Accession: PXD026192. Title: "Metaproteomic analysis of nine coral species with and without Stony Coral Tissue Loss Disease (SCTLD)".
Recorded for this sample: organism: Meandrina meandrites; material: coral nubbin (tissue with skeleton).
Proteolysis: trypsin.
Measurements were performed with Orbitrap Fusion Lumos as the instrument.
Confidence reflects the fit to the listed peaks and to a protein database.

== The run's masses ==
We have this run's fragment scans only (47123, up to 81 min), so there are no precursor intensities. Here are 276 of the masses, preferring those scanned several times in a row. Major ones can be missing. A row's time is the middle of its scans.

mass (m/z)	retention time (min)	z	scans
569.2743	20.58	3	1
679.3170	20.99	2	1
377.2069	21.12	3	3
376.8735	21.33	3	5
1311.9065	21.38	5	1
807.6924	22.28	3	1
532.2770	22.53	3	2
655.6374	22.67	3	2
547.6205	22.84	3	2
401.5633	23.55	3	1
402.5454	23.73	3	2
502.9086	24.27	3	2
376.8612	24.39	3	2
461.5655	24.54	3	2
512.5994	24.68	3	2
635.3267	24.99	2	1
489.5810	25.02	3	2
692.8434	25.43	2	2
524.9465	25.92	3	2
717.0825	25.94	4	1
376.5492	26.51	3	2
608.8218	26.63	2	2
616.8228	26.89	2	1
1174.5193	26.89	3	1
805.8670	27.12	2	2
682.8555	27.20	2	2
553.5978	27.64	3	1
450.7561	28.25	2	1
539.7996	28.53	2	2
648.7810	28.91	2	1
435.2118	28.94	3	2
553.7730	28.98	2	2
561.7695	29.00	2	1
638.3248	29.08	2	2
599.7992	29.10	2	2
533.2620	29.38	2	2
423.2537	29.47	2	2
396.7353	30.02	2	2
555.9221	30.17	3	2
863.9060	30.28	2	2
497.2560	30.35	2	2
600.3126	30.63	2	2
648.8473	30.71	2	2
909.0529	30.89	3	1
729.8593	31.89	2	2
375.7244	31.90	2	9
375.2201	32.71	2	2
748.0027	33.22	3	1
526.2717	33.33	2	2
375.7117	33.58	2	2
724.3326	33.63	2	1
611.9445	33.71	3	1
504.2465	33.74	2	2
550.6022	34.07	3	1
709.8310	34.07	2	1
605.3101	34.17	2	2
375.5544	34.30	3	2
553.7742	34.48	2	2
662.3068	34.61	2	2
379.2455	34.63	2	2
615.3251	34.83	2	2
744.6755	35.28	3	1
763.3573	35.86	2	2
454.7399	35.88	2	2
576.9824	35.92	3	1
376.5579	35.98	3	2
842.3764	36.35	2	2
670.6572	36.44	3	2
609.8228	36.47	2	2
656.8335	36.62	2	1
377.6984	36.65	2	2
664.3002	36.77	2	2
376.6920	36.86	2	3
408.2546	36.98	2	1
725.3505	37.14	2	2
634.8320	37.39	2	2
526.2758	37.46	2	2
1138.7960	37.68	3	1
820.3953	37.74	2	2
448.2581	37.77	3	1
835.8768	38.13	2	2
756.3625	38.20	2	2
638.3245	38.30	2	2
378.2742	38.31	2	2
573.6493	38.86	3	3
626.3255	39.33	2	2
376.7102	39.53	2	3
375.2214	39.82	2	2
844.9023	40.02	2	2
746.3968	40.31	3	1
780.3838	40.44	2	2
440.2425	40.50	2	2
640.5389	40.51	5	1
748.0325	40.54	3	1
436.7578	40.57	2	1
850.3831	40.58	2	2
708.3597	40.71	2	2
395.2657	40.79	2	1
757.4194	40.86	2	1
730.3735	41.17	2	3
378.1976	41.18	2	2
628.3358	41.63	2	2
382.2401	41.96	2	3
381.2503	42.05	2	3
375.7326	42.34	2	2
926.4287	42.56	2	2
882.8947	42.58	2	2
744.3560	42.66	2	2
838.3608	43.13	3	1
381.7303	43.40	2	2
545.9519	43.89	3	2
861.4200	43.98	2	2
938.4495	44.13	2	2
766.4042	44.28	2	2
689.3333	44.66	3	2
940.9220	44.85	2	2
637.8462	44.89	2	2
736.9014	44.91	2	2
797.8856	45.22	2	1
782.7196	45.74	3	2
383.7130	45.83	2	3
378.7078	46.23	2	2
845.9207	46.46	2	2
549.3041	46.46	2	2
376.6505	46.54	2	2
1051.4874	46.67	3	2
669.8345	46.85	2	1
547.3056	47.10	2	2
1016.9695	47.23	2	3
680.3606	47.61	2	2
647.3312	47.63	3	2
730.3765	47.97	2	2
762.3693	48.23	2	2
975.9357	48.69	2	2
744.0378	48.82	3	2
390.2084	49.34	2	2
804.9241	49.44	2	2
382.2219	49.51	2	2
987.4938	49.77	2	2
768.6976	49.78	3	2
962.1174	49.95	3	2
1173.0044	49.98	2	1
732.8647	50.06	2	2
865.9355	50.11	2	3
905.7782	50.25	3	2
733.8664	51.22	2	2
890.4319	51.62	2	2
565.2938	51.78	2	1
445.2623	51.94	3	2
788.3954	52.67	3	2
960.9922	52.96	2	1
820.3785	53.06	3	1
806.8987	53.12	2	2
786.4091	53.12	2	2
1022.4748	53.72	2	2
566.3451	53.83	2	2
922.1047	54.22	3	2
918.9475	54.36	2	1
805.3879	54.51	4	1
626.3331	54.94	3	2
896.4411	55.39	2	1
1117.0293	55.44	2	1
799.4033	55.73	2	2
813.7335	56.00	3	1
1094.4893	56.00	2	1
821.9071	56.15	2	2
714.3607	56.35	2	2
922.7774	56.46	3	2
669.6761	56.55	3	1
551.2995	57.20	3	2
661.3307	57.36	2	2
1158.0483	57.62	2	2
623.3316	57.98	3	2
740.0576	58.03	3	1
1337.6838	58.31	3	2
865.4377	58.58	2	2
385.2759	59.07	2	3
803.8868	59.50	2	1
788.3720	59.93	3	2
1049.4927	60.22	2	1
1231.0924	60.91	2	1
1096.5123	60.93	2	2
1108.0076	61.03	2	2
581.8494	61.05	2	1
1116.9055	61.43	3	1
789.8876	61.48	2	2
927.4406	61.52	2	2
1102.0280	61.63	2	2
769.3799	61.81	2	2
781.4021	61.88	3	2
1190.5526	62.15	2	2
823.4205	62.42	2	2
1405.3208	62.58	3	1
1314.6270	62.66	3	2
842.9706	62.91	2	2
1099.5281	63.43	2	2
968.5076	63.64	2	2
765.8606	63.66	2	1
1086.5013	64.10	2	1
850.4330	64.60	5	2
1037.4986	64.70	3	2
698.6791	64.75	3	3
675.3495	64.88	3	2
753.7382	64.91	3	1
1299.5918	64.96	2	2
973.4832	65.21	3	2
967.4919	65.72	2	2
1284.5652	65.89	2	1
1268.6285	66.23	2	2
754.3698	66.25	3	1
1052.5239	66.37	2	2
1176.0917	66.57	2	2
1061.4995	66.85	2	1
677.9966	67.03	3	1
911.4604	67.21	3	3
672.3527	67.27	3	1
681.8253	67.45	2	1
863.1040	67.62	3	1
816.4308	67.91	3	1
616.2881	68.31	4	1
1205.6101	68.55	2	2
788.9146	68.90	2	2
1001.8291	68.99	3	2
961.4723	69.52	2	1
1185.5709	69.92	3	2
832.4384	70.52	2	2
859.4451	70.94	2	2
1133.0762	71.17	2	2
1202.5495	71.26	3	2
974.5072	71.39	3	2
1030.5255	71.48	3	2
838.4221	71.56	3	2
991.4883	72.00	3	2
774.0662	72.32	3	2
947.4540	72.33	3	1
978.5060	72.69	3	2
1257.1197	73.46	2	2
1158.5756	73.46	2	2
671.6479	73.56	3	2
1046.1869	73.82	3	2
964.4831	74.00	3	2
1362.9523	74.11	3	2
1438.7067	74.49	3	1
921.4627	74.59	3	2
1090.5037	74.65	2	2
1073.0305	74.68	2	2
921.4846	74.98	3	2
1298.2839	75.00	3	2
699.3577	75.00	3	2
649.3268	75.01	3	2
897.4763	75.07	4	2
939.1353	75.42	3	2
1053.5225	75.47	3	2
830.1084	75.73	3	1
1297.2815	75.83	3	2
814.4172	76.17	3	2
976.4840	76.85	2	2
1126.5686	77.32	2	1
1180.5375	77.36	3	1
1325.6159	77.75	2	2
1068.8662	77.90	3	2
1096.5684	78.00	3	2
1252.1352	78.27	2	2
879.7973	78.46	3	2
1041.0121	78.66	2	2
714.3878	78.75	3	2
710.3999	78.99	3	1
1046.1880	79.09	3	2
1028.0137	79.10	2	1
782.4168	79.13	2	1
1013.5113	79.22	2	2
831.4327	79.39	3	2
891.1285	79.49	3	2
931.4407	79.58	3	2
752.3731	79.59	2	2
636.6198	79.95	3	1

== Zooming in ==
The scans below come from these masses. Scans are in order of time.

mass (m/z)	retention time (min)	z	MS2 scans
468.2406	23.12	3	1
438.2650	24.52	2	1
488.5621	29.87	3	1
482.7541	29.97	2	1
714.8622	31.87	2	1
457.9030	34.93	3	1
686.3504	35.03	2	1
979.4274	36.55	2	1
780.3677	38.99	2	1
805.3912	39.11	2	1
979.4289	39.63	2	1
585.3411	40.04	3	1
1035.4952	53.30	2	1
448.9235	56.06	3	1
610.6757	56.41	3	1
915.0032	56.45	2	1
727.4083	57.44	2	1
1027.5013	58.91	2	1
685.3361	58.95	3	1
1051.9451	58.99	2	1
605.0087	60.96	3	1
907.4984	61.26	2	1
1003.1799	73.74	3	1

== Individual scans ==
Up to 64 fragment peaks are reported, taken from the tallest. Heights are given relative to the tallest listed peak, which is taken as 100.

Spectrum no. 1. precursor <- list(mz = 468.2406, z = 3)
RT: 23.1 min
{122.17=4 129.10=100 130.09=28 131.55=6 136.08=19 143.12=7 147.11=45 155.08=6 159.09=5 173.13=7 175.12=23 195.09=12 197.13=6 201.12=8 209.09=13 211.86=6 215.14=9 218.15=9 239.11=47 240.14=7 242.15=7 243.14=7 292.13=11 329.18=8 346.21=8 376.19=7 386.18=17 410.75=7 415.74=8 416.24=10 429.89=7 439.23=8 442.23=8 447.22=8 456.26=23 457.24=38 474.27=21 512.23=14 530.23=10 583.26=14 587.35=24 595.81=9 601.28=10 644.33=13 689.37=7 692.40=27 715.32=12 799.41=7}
Possible peptides:
- THFGSANTLQQAK, probability 99%
Ion assignments: y(1)-H2O 129.10, b(2) 239.11, y(1) 147.11, y(4)-NH3 457.24, y(1)-NH3 130.09, y(5) 587.35, y(4)-H2O 456.26, y(4) 474.27, b(3) 386.18, b(6)-H2O 583.26, b(5)-H2O 512.23, b(7) 715.32, b(6)-H2O++ 292.13, b(5) 530.23, b(6) 601.28, y(2) 218.15, int TL 215.14, y(2)-NH3 201.12, y(3)-NH3 329.18, y(3) 346.21, int LQ 242.15, int TL-H2O 197.13

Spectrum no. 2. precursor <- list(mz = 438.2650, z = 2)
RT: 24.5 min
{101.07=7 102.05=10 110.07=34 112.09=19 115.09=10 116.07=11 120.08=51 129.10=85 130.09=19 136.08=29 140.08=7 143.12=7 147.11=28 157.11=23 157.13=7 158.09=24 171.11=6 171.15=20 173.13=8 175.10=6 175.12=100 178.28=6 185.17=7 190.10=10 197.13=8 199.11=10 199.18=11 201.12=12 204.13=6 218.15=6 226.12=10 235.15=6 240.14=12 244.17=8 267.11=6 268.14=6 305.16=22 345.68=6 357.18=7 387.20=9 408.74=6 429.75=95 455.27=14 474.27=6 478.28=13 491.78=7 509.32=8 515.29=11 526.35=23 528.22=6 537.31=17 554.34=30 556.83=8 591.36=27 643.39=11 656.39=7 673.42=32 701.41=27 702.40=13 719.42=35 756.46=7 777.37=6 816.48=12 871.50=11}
Possible peptides:
- RQLGVFR, probability 99%
Ion assignments: y(1) 175.12, precursor-NH3++ 429.75, Imm-F 120.08, y(6) 719.42, a(6) 673.42, b(5) 554.34, y(5) 591.36, b(6) 701.41, y(1)-NH3 158.09, a(5) 526.35, y(1)-H2O 157.11, y(2)-NH3 305.16, Imm-R-NH3 112.09, b(5)-NH3 537.31, b(4) 455.27, y(6)-NH3 702.40, y(4) 478.28, int LG-CO 143.12, Imm-Q 101.07, b(2)-NH3 268.14, int LG 171.11

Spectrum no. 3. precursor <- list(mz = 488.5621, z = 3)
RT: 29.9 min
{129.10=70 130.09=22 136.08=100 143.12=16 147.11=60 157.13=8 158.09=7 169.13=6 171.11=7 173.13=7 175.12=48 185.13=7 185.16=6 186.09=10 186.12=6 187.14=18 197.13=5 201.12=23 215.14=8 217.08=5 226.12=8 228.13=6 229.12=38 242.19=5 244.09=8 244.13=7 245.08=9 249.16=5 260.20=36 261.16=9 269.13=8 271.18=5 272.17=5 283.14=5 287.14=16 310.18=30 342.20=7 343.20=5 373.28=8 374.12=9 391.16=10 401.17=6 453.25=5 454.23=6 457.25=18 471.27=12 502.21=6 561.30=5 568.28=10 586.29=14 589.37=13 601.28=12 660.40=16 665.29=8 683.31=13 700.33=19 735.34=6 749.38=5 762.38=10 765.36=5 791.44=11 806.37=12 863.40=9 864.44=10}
Possible peptides:
- VKDEEYNEFYK, probability 99%
Ion assignments: Imm-Y 136.08, y(1)-H2O 129.10, y(1) 147.11, y(2) 310.18, y(1)-NH3 130.09, y(5) 700.33, y(3) 457.25, y(4) 586.29, y(5)-NH3 683.31, b(5) 601.28, int NEF 391.16, y(4)-H2O 568.28, y(6) 863.40, int DEE 374.12, int KDEE 502.21, b(4)-H2O 454.23, b(3) 343.20

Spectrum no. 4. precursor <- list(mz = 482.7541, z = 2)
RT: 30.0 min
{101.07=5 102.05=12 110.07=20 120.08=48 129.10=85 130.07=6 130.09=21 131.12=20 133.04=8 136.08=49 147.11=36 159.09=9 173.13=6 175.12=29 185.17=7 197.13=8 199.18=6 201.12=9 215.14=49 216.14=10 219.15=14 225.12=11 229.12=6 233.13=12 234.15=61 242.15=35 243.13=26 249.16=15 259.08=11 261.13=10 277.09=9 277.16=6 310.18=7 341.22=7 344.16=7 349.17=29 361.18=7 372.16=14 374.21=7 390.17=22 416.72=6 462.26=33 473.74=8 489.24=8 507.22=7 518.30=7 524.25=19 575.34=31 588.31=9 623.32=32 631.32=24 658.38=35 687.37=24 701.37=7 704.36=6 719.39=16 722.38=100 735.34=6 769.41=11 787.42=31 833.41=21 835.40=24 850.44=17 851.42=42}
Possible peptides:
- IEM(+15.99)ILDSK, probability 99%
Ion assignments: y(6) 722.38, y(1)-H2O 129.10, y(2) 234.15, a(2) 215.14, y(7) 851.42, y(1) 147.11, y(6)-CH4SO 658.38, y(4) 462.26, y(7)-CH4SO 787.42, y(5) 575.34, y(3) 349.17, b(2) 243.13, b(3) 390.17, y(1)-NH3 130.09, y(7)-H2O 833.41, b(3)-H2O 372.16, Imm-E 102.05, b(2)-H2O 225.12, y(2)-H2O 216.14, int M(+15.99)ILD 489.24, int M(+15.99)IL 374.21

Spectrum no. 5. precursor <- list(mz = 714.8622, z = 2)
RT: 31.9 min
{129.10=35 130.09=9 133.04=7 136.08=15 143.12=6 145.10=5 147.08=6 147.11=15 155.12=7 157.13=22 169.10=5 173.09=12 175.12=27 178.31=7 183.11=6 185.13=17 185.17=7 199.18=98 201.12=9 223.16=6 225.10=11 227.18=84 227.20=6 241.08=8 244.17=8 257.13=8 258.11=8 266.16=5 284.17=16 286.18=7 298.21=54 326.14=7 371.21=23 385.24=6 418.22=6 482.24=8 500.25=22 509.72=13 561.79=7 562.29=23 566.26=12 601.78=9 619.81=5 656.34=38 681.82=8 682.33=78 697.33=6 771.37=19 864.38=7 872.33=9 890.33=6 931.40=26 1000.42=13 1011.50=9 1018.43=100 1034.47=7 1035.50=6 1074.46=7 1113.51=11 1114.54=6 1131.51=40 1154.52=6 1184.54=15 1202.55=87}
Possible peptides:
- LIALSC(+57.02)DGVESHK, probability 99%
Ion assignments: y(9) 1018.43, a(2) 199.18, y(11) 1202.55, b(2) 227.18, b(3) 298.21, y(10) 1131.51, y(6) 656.34, y(1)-H2O 129.10, y(8) 931.40, y(3) 371.21, y(4) 500.25, int IA-CO 157.13, y(7) 771.37, int IA 185.13, y(2) 284.17, y(11)-H2O 1184.54, y(1) 147.11, y(9)-H2O 1000.42, y(9)++ 509.72, y(10)++ 566.26, y(10)-H2O 1113.51, int SH 225.10, y(11)++ 601.78, y(1)-NH3 130.09, int LS 201.12, y(4)-H2O 482.24, Imm-C(cam) 133.04, int IALS 385.24, int LS-H2O 183.11, y(2)-H2O 266.16

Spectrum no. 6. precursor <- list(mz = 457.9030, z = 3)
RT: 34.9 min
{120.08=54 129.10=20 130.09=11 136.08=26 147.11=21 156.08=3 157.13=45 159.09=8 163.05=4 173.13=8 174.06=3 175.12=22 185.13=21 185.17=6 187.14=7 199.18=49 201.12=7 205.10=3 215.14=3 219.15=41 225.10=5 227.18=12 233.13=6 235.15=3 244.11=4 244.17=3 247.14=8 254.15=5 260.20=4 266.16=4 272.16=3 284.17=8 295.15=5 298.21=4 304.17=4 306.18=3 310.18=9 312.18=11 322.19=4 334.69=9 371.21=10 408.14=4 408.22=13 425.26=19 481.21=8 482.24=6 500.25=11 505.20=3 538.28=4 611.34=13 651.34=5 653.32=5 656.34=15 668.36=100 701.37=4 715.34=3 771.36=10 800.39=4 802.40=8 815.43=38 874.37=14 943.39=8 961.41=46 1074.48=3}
Relative to scan 5, this peptide measures about 57.02 Da lighter. Recurring here: scan 5's b(2), b(3), y(1), y(2), y(3), y(4), y(6) and y(7). Moved by the same mass, divided by the ion's charge: that scan's y(8) to 874.37, y(9) to 961.41, y(9)++ to 481.21, y(10) to 1074.48.
Possible peptides:
- LIALSCDGVESHK, probability 99%
Ion assignments: a(2) 199.18, y(9) 961.41, y(1) 147.11, y(1)-H2O 129.10, y(6) 656.34, y(8) 874.37, b(2) 227.18, y(1)-NH3 130.09, y(4) 500.25, y(7) 771.36, y(3) 371.21, y(2) 284.17, y(9)-H2O 943.39, y(9)++ 481.21, y(4)-H2O 482.24, b(3) 298.21, y(2)-H2O 266.16, y(10) 1074.48

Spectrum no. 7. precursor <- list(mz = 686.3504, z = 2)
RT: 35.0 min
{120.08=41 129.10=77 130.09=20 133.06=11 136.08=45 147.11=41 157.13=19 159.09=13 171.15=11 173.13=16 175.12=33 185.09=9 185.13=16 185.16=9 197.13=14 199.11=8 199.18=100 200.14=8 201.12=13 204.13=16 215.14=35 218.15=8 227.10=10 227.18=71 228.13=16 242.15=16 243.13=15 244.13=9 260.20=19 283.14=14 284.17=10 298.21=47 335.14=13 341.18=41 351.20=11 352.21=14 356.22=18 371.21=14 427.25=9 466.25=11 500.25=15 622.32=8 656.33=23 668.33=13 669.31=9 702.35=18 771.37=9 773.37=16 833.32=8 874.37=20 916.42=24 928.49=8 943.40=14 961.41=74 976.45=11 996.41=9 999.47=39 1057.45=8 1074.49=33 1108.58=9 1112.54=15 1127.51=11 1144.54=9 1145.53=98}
Same neutral mass as scan 6, in a different charge state and at about the same time. Recurring here: that scan's y(2), y(3), y(4), y(6), y(7), y(8), y(9) and y(10).
Possible peptides:
- LIALSCDGVESHK, probability 99%
Ion assignments: a(2) 199.18, y(11) 1145.53, y(1)-H2O 129.10, y(9) 961.41, b(2) 227.18, b(3) 298.21, y(1) 147.11, y(10) 1074.49, y(6) 656.33, y(8) 874.37, y(1)-NH3 130.09, int IA-CO 157.13, int LS-CO 173.13, int IA 185.13, y(4) 500.25, y(9)-H2O 943.40, y(3) 371.21, int LS 201.12, y(11)-H2O 1127.51, y(2) 284.17, y(7) 771.37, y(10)-NH3 1057.45

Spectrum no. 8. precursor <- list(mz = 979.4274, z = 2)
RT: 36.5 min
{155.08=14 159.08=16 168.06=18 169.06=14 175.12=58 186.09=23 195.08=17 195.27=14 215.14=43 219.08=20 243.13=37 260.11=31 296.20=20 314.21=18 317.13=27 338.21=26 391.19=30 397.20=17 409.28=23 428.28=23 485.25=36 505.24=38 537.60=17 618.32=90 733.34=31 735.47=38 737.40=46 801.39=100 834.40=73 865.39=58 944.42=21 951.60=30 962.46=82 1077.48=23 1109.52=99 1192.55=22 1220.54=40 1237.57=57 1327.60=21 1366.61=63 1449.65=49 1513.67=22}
Possible peptides:
- ANMQM(+15.99)EQFQTDLNSER, probability 99%
Ion assignments: y(9) 1109.52, y(5) 618.32, y(8) 962.46, y(7) 834.40, y(11) 1366.61, y(1) 175.12, y(10) 1237.57, y(10)-NH3 1220.54, y(4) 505.24, int MQ 260.11, y(6) 733.34, y(3) 391.19, b(3) 317.13, b(2) 186.09, y(12) 1513.67, b(2)-NH3 169.06

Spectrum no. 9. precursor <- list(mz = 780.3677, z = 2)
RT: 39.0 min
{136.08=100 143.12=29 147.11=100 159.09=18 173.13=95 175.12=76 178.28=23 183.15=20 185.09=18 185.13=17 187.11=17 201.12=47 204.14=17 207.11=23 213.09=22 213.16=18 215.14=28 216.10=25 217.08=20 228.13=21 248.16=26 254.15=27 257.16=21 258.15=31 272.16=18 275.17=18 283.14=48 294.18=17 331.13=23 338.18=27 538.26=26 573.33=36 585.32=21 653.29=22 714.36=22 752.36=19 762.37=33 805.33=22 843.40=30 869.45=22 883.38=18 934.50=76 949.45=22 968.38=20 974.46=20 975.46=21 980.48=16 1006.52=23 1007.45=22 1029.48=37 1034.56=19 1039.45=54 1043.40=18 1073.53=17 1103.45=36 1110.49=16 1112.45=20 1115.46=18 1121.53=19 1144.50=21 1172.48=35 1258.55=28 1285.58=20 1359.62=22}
Possible peptides:
- SLTNDWEEHMAVK, probability 90%
Ion assignments: y(1) 147.11, a(2) 173.13, b(2) 201.12, y(8) 1029.48, y(7) 843.40, y(10) 1258.55, int TND 331.13, y(6) 714.36, y(11) 1359.62, y(5) 585.32, y(9) 1144.50, b(9) 1112.45, Imm-W 159.09

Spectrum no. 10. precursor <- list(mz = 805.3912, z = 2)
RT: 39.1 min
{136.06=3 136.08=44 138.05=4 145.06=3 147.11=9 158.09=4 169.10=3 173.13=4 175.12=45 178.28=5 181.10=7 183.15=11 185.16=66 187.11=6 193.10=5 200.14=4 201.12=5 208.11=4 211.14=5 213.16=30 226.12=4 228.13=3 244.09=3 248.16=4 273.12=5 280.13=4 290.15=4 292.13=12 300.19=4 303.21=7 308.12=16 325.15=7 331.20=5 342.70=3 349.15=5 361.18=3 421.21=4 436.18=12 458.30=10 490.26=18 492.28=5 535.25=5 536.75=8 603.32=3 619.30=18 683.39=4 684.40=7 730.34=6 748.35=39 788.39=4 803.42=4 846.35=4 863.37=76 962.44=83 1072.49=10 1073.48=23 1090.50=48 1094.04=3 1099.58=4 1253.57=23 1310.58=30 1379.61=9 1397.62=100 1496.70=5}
Possible peptides:
- LVSGYQVDEESLDR, probability 99%
Ion assignments: y(12) 1397.62, y(8) 962.44, y(7) 863.37, a(2) 185.16, y(9) 1090.50, y(1) 175.12, Imm-Y 136.08, y(6) 748.35, b(2) 213.16, y(11) 1310.58, y(10) 1253.57, y(9)-NH3 1073.48, y(5) 619.30, y(4) 490.26, int SGY 308.12, int SGYQ 436.18, int YQ 292.13, y(9)-H2O 1072.49, y(12)-H2O 1379.61, y(9)-H2O++ 536.75, int VS 187.11, y(6)-H2O 730.34, y(13) 1496.70, y(2)-NH3 273.12, int SL 201.12, int GYQ 349.15, y(7)-NH3 846.35, y(1)-NH3 158.09, y(2) 290.15, int SL-CO 173.13, int QV-CO 200.14, b(3) 300.19, int QV 228.13, int VS-H2O 169.10, int SG 145.06

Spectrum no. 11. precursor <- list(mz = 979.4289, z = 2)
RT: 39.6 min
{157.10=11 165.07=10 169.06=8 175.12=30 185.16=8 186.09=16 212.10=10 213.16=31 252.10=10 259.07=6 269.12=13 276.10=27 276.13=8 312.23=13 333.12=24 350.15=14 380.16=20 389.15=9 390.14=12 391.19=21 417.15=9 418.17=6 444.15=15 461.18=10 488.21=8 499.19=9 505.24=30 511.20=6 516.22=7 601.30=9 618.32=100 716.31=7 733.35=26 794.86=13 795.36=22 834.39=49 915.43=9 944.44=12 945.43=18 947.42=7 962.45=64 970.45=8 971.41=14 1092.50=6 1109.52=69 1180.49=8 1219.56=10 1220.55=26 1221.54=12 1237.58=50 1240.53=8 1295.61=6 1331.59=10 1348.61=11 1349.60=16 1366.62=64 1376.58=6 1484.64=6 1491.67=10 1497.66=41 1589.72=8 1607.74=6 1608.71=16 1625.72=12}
The same precursor as scan 8, but 3 min later. A modification may sit on another residue here, which would move the fragments between the two sites. Recurring here: scan 8's y(4), y(5), y(6), y(7), y(8), y(9), y(10) and y(11).
Possible peptides:
- ANM(+15.99)QMEQFQTDLNSER, probability 99%
Ion assignments: y(5) 618.32, y(9) 1109.52, y(11) 1366.62, y(8) 962.45, y(10) 1237.58, y(7) 834.39, y(12) 1497.66, y(1) 175.12, y(4) 505.24, int M(+15.99)Q 276.10, y(6) 733.35, y(10)-NH3 1220.55, b(3) 333.12, y(3) 391.19, y(8)-NH3 945.43, y(13)-NH3 1608.71, b(2) 186.09, y(11)-NH3 1349.60, b(4)-NH3 444.15, b(3)-CH4SO 269.12, int NM(+15.99)Q 390.14, y(13) 1625.72, y(8)-H2O 944.44, y(11)-H2O 1348.61, b(4) 461.18, y(10)-H2O 1219.56, int QME 389.15, int QF 276.13, b(2)-NH3 169.06, y(4)-NH3 488.21, precursor-CH4SO++ 947.42, y(9)-NH3 1092.50

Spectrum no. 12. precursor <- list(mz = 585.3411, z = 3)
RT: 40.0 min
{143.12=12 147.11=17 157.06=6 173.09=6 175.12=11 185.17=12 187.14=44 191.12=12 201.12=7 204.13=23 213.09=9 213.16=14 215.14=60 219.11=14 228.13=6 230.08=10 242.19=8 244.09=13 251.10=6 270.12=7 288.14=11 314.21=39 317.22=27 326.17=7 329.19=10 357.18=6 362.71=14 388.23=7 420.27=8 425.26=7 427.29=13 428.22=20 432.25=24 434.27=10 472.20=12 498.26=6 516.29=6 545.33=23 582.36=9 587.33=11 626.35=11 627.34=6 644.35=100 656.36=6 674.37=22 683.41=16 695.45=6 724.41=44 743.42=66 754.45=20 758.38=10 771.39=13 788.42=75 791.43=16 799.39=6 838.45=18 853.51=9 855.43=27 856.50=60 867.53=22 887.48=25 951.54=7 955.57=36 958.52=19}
Possible peptides:
- IKKPDLTAVNELDLGK, probability 99%
Ion assignments: y(12)++ 644.35, y(7) 788.42, y(3) 317.22, y(8) 887.48, y(4) 432.25, y(2) 204.13, y(5) 545.33, b(8) 867.53, y(6) 674.37, y(9) 958.52, y(1) 147.11, y(7)-NH3 771.39, int NELD 472.20, b(8)++ 434.27, b(5) 582.36, b(2) 242.19, b(8)-H2O++ 425.26, int PDL 326.17, int PDLTA 498.26, int NEL 357.18, y(6)-H2O 656.36, b(6) 695.45
Another precursor seems to contribute: TLVLVGAQGVGR, charge 2, m/z 585.35; its peaks: y(1) 175.12, b(2) 215.14, b(3) 314.21, y(4) 388.23, b(4) 427.29, y(5) 516.29, y(6) 587.33, y(8) 743.42, y(9) 856.50, y(10) 955.57

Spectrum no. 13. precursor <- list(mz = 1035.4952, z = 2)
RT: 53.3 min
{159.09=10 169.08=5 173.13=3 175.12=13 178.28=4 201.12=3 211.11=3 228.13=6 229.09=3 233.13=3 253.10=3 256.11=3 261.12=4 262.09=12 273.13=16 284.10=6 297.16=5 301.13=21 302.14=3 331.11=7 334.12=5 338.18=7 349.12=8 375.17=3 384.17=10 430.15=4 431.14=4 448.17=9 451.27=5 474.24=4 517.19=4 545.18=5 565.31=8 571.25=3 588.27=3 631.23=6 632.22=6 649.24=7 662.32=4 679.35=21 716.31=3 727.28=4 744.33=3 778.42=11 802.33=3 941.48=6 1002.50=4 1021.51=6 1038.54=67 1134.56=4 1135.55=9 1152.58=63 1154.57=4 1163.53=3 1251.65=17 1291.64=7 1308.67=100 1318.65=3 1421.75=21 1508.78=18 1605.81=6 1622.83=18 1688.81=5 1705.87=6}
Possible peptides:
- NWM(+15.99)NSIGVNPYVNNLYR, probability 99%
Ion assignments: y(11) 1308.67, y(8) 1038.54, y(9) 1152.58, y(12) 1421.75, b(2) 301.13, y(5) 679.35, y(14) 1622.83, y(13) 1508.78, y(10) 1251.65, a(2) 273.13, y(1) 175.12, int M(+15.99)N 262.09, y(6) 778.42, Imm-W 159.09, b(3)-CH4SO 384.17, b(3) 448.17, y(9)-NH3 1135.55, int M(+15.99)NS 349.12, y(4) 565.31, y(11)-NH3 1291.64, int M(+15.99)NS-H2O 331.11, b(5) 649.24, y(2) 338.18, int NL 228.13, y(7) 941.48, y(8)-NH3 1021.51, b(2)-NH3 284.10, b(5)-H2O 631.23, b(5)-NH3 632.22, y(15)-CH4SO 1705.87, y(14)-NH3 1605.81, y(3) 451.27, b(4)-NH3 545.18, int WM(+15.99) 334.12, y(5)-NH3 662.32, b(3)-NH3 431.14, int VNPY 474.24, int PY 261.12, b(3)-H2O 430.15, int PYVNN 588.27, int PY-CO 233.13, int SI 201.12, int NN 229.09, int SI-CO 173.13, int NPY 375.17

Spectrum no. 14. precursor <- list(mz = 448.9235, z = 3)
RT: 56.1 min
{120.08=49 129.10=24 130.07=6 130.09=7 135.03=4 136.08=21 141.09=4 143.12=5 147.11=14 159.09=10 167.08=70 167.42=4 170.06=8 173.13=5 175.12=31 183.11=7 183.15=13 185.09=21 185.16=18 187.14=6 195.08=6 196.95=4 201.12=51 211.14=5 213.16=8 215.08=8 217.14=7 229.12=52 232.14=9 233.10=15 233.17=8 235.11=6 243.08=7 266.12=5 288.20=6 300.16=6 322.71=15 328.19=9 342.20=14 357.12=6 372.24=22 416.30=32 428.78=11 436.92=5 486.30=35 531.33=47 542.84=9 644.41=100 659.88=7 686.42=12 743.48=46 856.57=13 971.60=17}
Possible peptides:
- EMIDLVLDKLR, probability 99%
Ion assignments: y(5) 644.41, int ID 229.12, int ID-CO 201.12, y(4) 531.33, y(6) 743.48, y(8)++ 486.30, y(3) 416.30, y(1) 175.12, y(6)++ 372.24, int LV-CO 185.16, y(8) 971.60, a(2) 233.10, y(5)++ 322.71, int IDL 342.20, y(7) 856.57, y(7)++ 428.78, int DLV 328.19, y(9)++ 542.84, int LV 213.16, b(2)-H2O 243.08, y(2) 288.20

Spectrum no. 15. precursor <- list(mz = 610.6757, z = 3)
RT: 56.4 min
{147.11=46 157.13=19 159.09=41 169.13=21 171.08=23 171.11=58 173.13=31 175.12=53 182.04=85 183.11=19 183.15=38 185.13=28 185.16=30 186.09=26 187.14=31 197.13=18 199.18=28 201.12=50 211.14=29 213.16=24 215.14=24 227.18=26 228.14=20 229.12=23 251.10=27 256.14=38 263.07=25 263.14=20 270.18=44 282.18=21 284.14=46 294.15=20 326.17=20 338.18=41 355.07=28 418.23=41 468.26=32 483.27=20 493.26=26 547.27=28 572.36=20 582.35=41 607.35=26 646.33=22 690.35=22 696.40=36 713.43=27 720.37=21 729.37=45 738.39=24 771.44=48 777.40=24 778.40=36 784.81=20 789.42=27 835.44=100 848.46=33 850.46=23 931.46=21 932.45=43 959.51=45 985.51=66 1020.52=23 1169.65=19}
Possible peptides:
- VAVLGAAGGIGQPMSLLM(+15.99)K at M+1, probability 99%
Ion assignments: y(7) 835.44, b(2) 171.11, y(7)-CH4SO 771.44, y(1) 147.11, b(3) 270.18, y(7)++ 418.23, b(9) 696.40, int AGG 186.09, y(5) 607.35, y(6) 738.39, y(9) 1020.52, y(6)-H2O 720.37, int GGI 228.14, y(2) 294.15

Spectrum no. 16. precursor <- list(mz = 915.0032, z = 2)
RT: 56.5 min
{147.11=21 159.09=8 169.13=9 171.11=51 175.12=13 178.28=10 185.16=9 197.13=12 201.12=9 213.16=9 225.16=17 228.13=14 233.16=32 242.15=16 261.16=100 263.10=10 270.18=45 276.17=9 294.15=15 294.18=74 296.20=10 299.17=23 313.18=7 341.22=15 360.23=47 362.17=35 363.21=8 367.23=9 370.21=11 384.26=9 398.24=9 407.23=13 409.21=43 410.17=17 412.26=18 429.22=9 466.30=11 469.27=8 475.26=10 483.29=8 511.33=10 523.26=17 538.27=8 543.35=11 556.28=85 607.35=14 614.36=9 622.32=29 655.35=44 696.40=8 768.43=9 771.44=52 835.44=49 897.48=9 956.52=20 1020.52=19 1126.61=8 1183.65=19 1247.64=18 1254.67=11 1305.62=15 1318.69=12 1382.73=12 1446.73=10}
Possible peptides:
- VAVLGAAGGIGQPMSLLM(+15.99)K, probability 99%
Ion assignments: y(7)-CH4SO 771.44, b(2) 171.11, y(7) 835.44, b(3) 270.18, int IGQ 299.17, y(1) 147.11, y(9)-CH4SO 956.52, y(12)-CH4SO 1183.65, y(9) 1020.52, y(12) 1247.64, int LGA 242.15, y(2) 294.15, int AVLG 341.22, int GGI 228.13, y(5) 607.35, y(3) 407.23, y(13) 1318.69, y(5)-CH4SO 543.35, b(6) 511.33, y(15) 1446.73, int PMSL 429.22, b(9) 696.40, int LGAA 313.18

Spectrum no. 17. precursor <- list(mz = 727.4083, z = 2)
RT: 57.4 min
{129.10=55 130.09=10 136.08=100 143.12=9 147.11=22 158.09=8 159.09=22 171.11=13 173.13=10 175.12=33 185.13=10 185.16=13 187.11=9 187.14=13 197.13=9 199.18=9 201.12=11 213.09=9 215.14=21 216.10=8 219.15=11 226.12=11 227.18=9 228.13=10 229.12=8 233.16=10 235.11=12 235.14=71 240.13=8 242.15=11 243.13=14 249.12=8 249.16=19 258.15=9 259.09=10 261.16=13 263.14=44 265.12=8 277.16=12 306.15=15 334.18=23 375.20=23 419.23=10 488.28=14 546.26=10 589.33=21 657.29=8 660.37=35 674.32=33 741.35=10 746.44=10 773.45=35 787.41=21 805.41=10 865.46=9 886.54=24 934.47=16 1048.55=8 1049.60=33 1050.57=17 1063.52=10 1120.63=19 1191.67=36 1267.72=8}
Possible peptides:
- YVAAYLLATLGGNK, probability 99%
Ion assignments: Imm-Y 136.08, a(2) 235.14, y(1)-H2O 129.10, b(2) 263.14, y(12) 1191.67, y(8) 773.45, y(7) 660.37, y(10) 1049.60, y(9) 886.54, y(4) 375.20, b(3) 334.18, y(1) 147.11, y(6) 589.33, int TL 215.14, int YL-CO 249.16, y(11) 1120.63, int AAY 306.15, y(5) 488.28, y(2) 261.16, int VA 171.11, int TL-CO 187.14, int YL 277.16, int AY 235.11, int VAA 242.15, y(1)-NH3 130.09, int AAYL 419.23, int LA 185.13, int LGG 228.13, int TL-H2O 197.13, int LL 227.18, int VA-CO 143.12, int LL-CO 199.18

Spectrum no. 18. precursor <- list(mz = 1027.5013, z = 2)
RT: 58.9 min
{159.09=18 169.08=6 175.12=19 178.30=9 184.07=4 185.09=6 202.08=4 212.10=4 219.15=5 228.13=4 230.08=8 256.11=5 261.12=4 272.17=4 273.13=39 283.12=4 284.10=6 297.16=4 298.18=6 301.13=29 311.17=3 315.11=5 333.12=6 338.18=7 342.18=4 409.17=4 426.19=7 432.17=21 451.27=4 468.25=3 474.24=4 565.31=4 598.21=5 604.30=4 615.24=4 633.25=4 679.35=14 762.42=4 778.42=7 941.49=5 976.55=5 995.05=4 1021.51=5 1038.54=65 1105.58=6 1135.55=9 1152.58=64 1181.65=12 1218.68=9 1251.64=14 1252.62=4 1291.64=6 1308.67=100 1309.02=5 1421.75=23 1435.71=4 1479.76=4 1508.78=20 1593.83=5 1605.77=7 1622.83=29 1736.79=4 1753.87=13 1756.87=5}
Compared with scan 13, the neutral mass is about 15.99 Da lighter. Shared peaks include that scan's y(7), y(8), y(9), y(10), y(11), y(12), y(13) and y(14). Moved by the same mass: that scan's b(3) to 432.17, b(5) to 633.25.
Possible peptides:
- NWMNSIGVNPYVNNLYR, probability 99%
Ion assignments: y(11) 1308.67, y(8) 1038.54, y(9) 1152.58, a(2) 273.13, b(2) 301.13, y(14) 1622.83, y(12) 1421.75, b(3) 432.17, y(13) 1508.78, y(1) 175.12, Imm-W 159.09, y(5) 679.35, y(10) 1251.64, y(15) 1753.87, y(9)-NH3 1135.55, y(6) 778.42, y(2) 338.18, b(2)-NH3 284.10, int MNS 333.12, y(11)-NH3 1291.64, y(8)-NH3 1021.51, int MNS-H2O 315.11, y(7) 941.49, b(5) 633.25, int PY 261.12, int NS 202.08, int NL 228.13, int NP 212.10, b(5)-H2O 615.24, b(2)-H2O 283.12, int NNL 342.18, y(3) 451.27, y(4) 565.31, int NS-H2O 184.07, int VNP 311.17

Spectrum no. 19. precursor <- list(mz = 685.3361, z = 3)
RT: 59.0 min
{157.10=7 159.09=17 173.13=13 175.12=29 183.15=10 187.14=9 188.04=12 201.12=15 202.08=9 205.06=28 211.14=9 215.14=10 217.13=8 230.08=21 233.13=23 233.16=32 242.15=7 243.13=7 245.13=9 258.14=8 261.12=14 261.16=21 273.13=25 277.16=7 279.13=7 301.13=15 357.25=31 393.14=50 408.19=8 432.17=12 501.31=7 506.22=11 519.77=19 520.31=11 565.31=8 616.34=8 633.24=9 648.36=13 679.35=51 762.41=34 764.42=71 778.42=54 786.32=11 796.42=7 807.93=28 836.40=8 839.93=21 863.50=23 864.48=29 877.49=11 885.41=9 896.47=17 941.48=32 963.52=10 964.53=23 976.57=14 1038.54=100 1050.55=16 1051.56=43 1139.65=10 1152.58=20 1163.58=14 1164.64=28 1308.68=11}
Same neutral mass as scan 18, at another charge and at about the same time. Recurring here: that scan's y(1), y(4), y(5), y(6), y(7), y(8), y(9) and y(11).
Possible peptides:
- NWMNSIGVNPYVNNLYR, probability 99%
Ion assignments: y(8) 1038.54, y(6) 778.42, y(5) 679.35, y(7) 941.48, y(1) 175.12, a(2) 273.13, y(9) 1152.58, y(8)++ 519.77, Imm-W 159.09, b(2) 301.13, b(3) 432.17, y(11) 1308.68, b(7)-NH3 786.32, b(5) 633.24, y(4) 565.31, int SIG 258.14

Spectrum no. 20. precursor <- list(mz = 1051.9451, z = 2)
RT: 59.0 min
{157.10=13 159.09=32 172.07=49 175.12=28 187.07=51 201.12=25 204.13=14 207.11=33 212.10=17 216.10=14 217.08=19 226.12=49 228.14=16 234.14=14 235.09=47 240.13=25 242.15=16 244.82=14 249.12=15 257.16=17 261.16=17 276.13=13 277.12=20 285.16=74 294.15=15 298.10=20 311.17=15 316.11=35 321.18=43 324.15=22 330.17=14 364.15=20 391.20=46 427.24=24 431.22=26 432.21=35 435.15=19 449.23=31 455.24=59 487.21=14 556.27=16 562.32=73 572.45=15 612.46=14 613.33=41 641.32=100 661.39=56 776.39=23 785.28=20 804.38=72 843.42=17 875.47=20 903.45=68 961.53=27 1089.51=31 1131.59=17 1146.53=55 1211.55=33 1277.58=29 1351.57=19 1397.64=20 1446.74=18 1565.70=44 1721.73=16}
Possible peptides:
- AFVHWYVGEGMEEGEFSE, probability 99%
Ion assignments: b(5) 641.32, b(6) 804.38, b(7) 903.45, b(4) 455.24, b(10) 1146.53, y(2) 235.09, a(5) 613.33, int EEG 316.11, Imm-W 159.09, b(9) 1089.51, b(11) 1277.58, a(4) 427.24, a(6) 776.39, int EEG-H2O 298.10, y(3)-H2O 364.15, y(2)-H2O 217.08, b(15) 1721.73, int HWY 487.21

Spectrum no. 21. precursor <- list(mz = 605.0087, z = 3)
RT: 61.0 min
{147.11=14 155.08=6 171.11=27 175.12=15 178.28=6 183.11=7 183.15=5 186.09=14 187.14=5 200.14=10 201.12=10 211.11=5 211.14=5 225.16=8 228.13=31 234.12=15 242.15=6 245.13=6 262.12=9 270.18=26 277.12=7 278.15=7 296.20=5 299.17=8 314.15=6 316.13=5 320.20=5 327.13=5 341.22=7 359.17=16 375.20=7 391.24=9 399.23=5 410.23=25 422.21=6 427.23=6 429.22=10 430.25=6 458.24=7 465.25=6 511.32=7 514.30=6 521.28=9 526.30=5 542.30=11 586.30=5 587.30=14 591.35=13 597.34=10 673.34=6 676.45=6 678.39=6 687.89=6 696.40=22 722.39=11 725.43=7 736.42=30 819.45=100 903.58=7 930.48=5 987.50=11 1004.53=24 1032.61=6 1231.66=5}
Compared with scan 16, the neutral mass is about 15.99 Da lighter. Shared peaks include that scan's b(2), b(3), b(6), b(9) and y(1). Shifted by that mass: scan 16's y(2) to 278.15, y(3) to 391.24, y(5) to 591.35, y(7) to 819.45, y(9) to 1004.53.
Possible peptides:
- VAVLGAAGGIGQPMSLLMK, probability 99%
Ion assignments: y(7) 819.45, int GGI 228.13, b(2) 171.11, b(3) 270.18, y(7)++ 410.23, y(9) 1004.53, b(9) 696.40, int GQ 186.09, y(1) 147.11, y(5) 591.35, int PMSLL 542.30, y(6) 722.39, y(9)-NH3 987.50, int SL 201.12, int PMSL 429.22, y(3) 391.24, int IGQ 299.17, y(2) 278.15, int AVLG 341.22, int SL-H2O 183.11, b(6) 511.32, int LGA 242.15, y(8)-H2O++ 465.25, b(9)-H2O 678.39, int PMSLLM 673.34, int PMS 316.13, y(8)-NH3 930.48, y(12) 1231.66

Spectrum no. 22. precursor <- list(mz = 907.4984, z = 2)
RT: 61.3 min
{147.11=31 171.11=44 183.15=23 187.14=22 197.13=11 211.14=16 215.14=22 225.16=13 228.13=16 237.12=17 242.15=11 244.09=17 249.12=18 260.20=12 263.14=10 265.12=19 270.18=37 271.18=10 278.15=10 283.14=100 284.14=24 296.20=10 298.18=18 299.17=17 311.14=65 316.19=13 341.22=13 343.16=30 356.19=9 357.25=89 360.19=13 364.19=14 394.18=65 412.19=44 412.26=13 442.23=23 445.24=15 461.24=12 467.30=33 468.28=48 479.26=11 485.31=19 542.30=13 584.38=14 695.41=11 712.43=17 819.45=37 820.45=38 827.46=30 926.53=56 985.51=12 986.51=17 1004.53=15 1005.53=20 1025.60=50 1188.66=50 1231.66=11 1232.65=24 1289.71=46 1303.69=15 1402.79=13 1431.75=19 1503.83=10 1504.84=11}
Against scan 21, this peptide measures about 0.98 Da heavier. Shared peaks include that scan's b(2), b(3), y(1), y(2) and y(7). Shifted by that mass: that scan's y(12) to 1232.65.
Possible peptides:
- VAVLGAAGGIGQ(+0.98)PMSLLMK, probability 50%
Ion assignments: b(2) 171.11, y(7) 13C 820.45, b(3) 270.18, y(7) 819.45, y(1) 147.11, y(12) 1232.65, y(15) 1431.75, y(13) 1303.69, y(2) 278.15

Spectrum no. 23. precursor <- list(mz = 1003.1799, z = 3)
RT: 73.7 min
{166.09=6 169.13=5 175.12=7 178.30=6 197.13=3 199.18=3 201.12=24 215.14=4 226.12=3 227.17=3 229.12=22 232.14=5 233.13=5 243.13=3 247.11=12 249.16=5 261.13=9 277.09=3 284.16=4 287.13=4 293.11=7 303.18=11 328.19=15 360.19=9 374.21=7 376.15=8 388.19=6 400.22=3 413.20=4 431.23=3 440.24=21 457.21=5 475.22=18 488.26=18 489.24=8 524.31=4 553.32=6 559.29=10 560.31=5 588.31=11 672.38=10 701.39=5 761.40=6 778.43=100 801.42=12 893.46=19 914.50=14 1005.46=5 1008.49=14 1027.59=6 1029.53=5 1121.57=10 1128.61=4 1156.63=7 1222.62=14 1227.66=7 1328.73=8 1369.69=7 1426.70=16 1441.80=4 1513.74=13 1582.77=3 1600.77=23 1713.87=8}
Possible peptides: not identified

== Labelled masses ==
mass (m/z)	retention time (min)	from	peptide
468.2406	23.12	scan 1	THFGSANTLQQAK
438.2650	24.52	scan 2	RQLGVFR
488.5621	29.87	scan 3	VKDEEYNEFYK
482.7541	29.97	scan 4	IEM(+15.99)ILDSK
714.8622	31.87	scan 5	LIALSC(+57.02)DGVESHK
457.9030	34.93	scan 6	LIALSCDGVESHK
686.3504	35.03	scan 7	LIALSCDGVESHK
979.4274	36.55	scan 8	ANMQM(+15.99)EQFQTDLNSER
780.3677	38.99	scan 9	SLTNDWEEHMAVK
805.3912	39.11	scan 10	LVSGYQVDEESLDR
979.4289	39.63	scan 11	ANM(+15.99)QMEQFQTDLNSER
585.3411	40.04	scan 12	IKKPDLTAVNELDLGK
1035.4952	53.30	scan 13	NWM(+15.99)NSIGVNPYVNNLYR
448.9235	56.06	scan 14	EMIDLVLDKLR
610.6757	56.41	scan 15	VAVLGAAGGIGQPMSLLM(+15.99)K at M+1
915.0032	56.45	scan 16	VAVLGAAGGIGQPMSLLM(+15.99)K
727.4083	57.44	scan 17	YVAAYLLATLGGNK
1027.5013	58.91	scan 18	NWMNSIGVNPYVNNLYR
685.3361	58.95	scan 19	NWMNSIGVNPYVNNLYR
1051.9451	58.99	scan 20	AFVHWYVGEGMEEGEFSE
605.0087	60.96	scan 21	VAVLGAAGGIGQPMSLLMK
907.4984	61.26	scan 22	VAVLGAAGGIGQ(+0.98)PMSLLMK (uncertain)
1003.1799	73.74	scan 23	unknown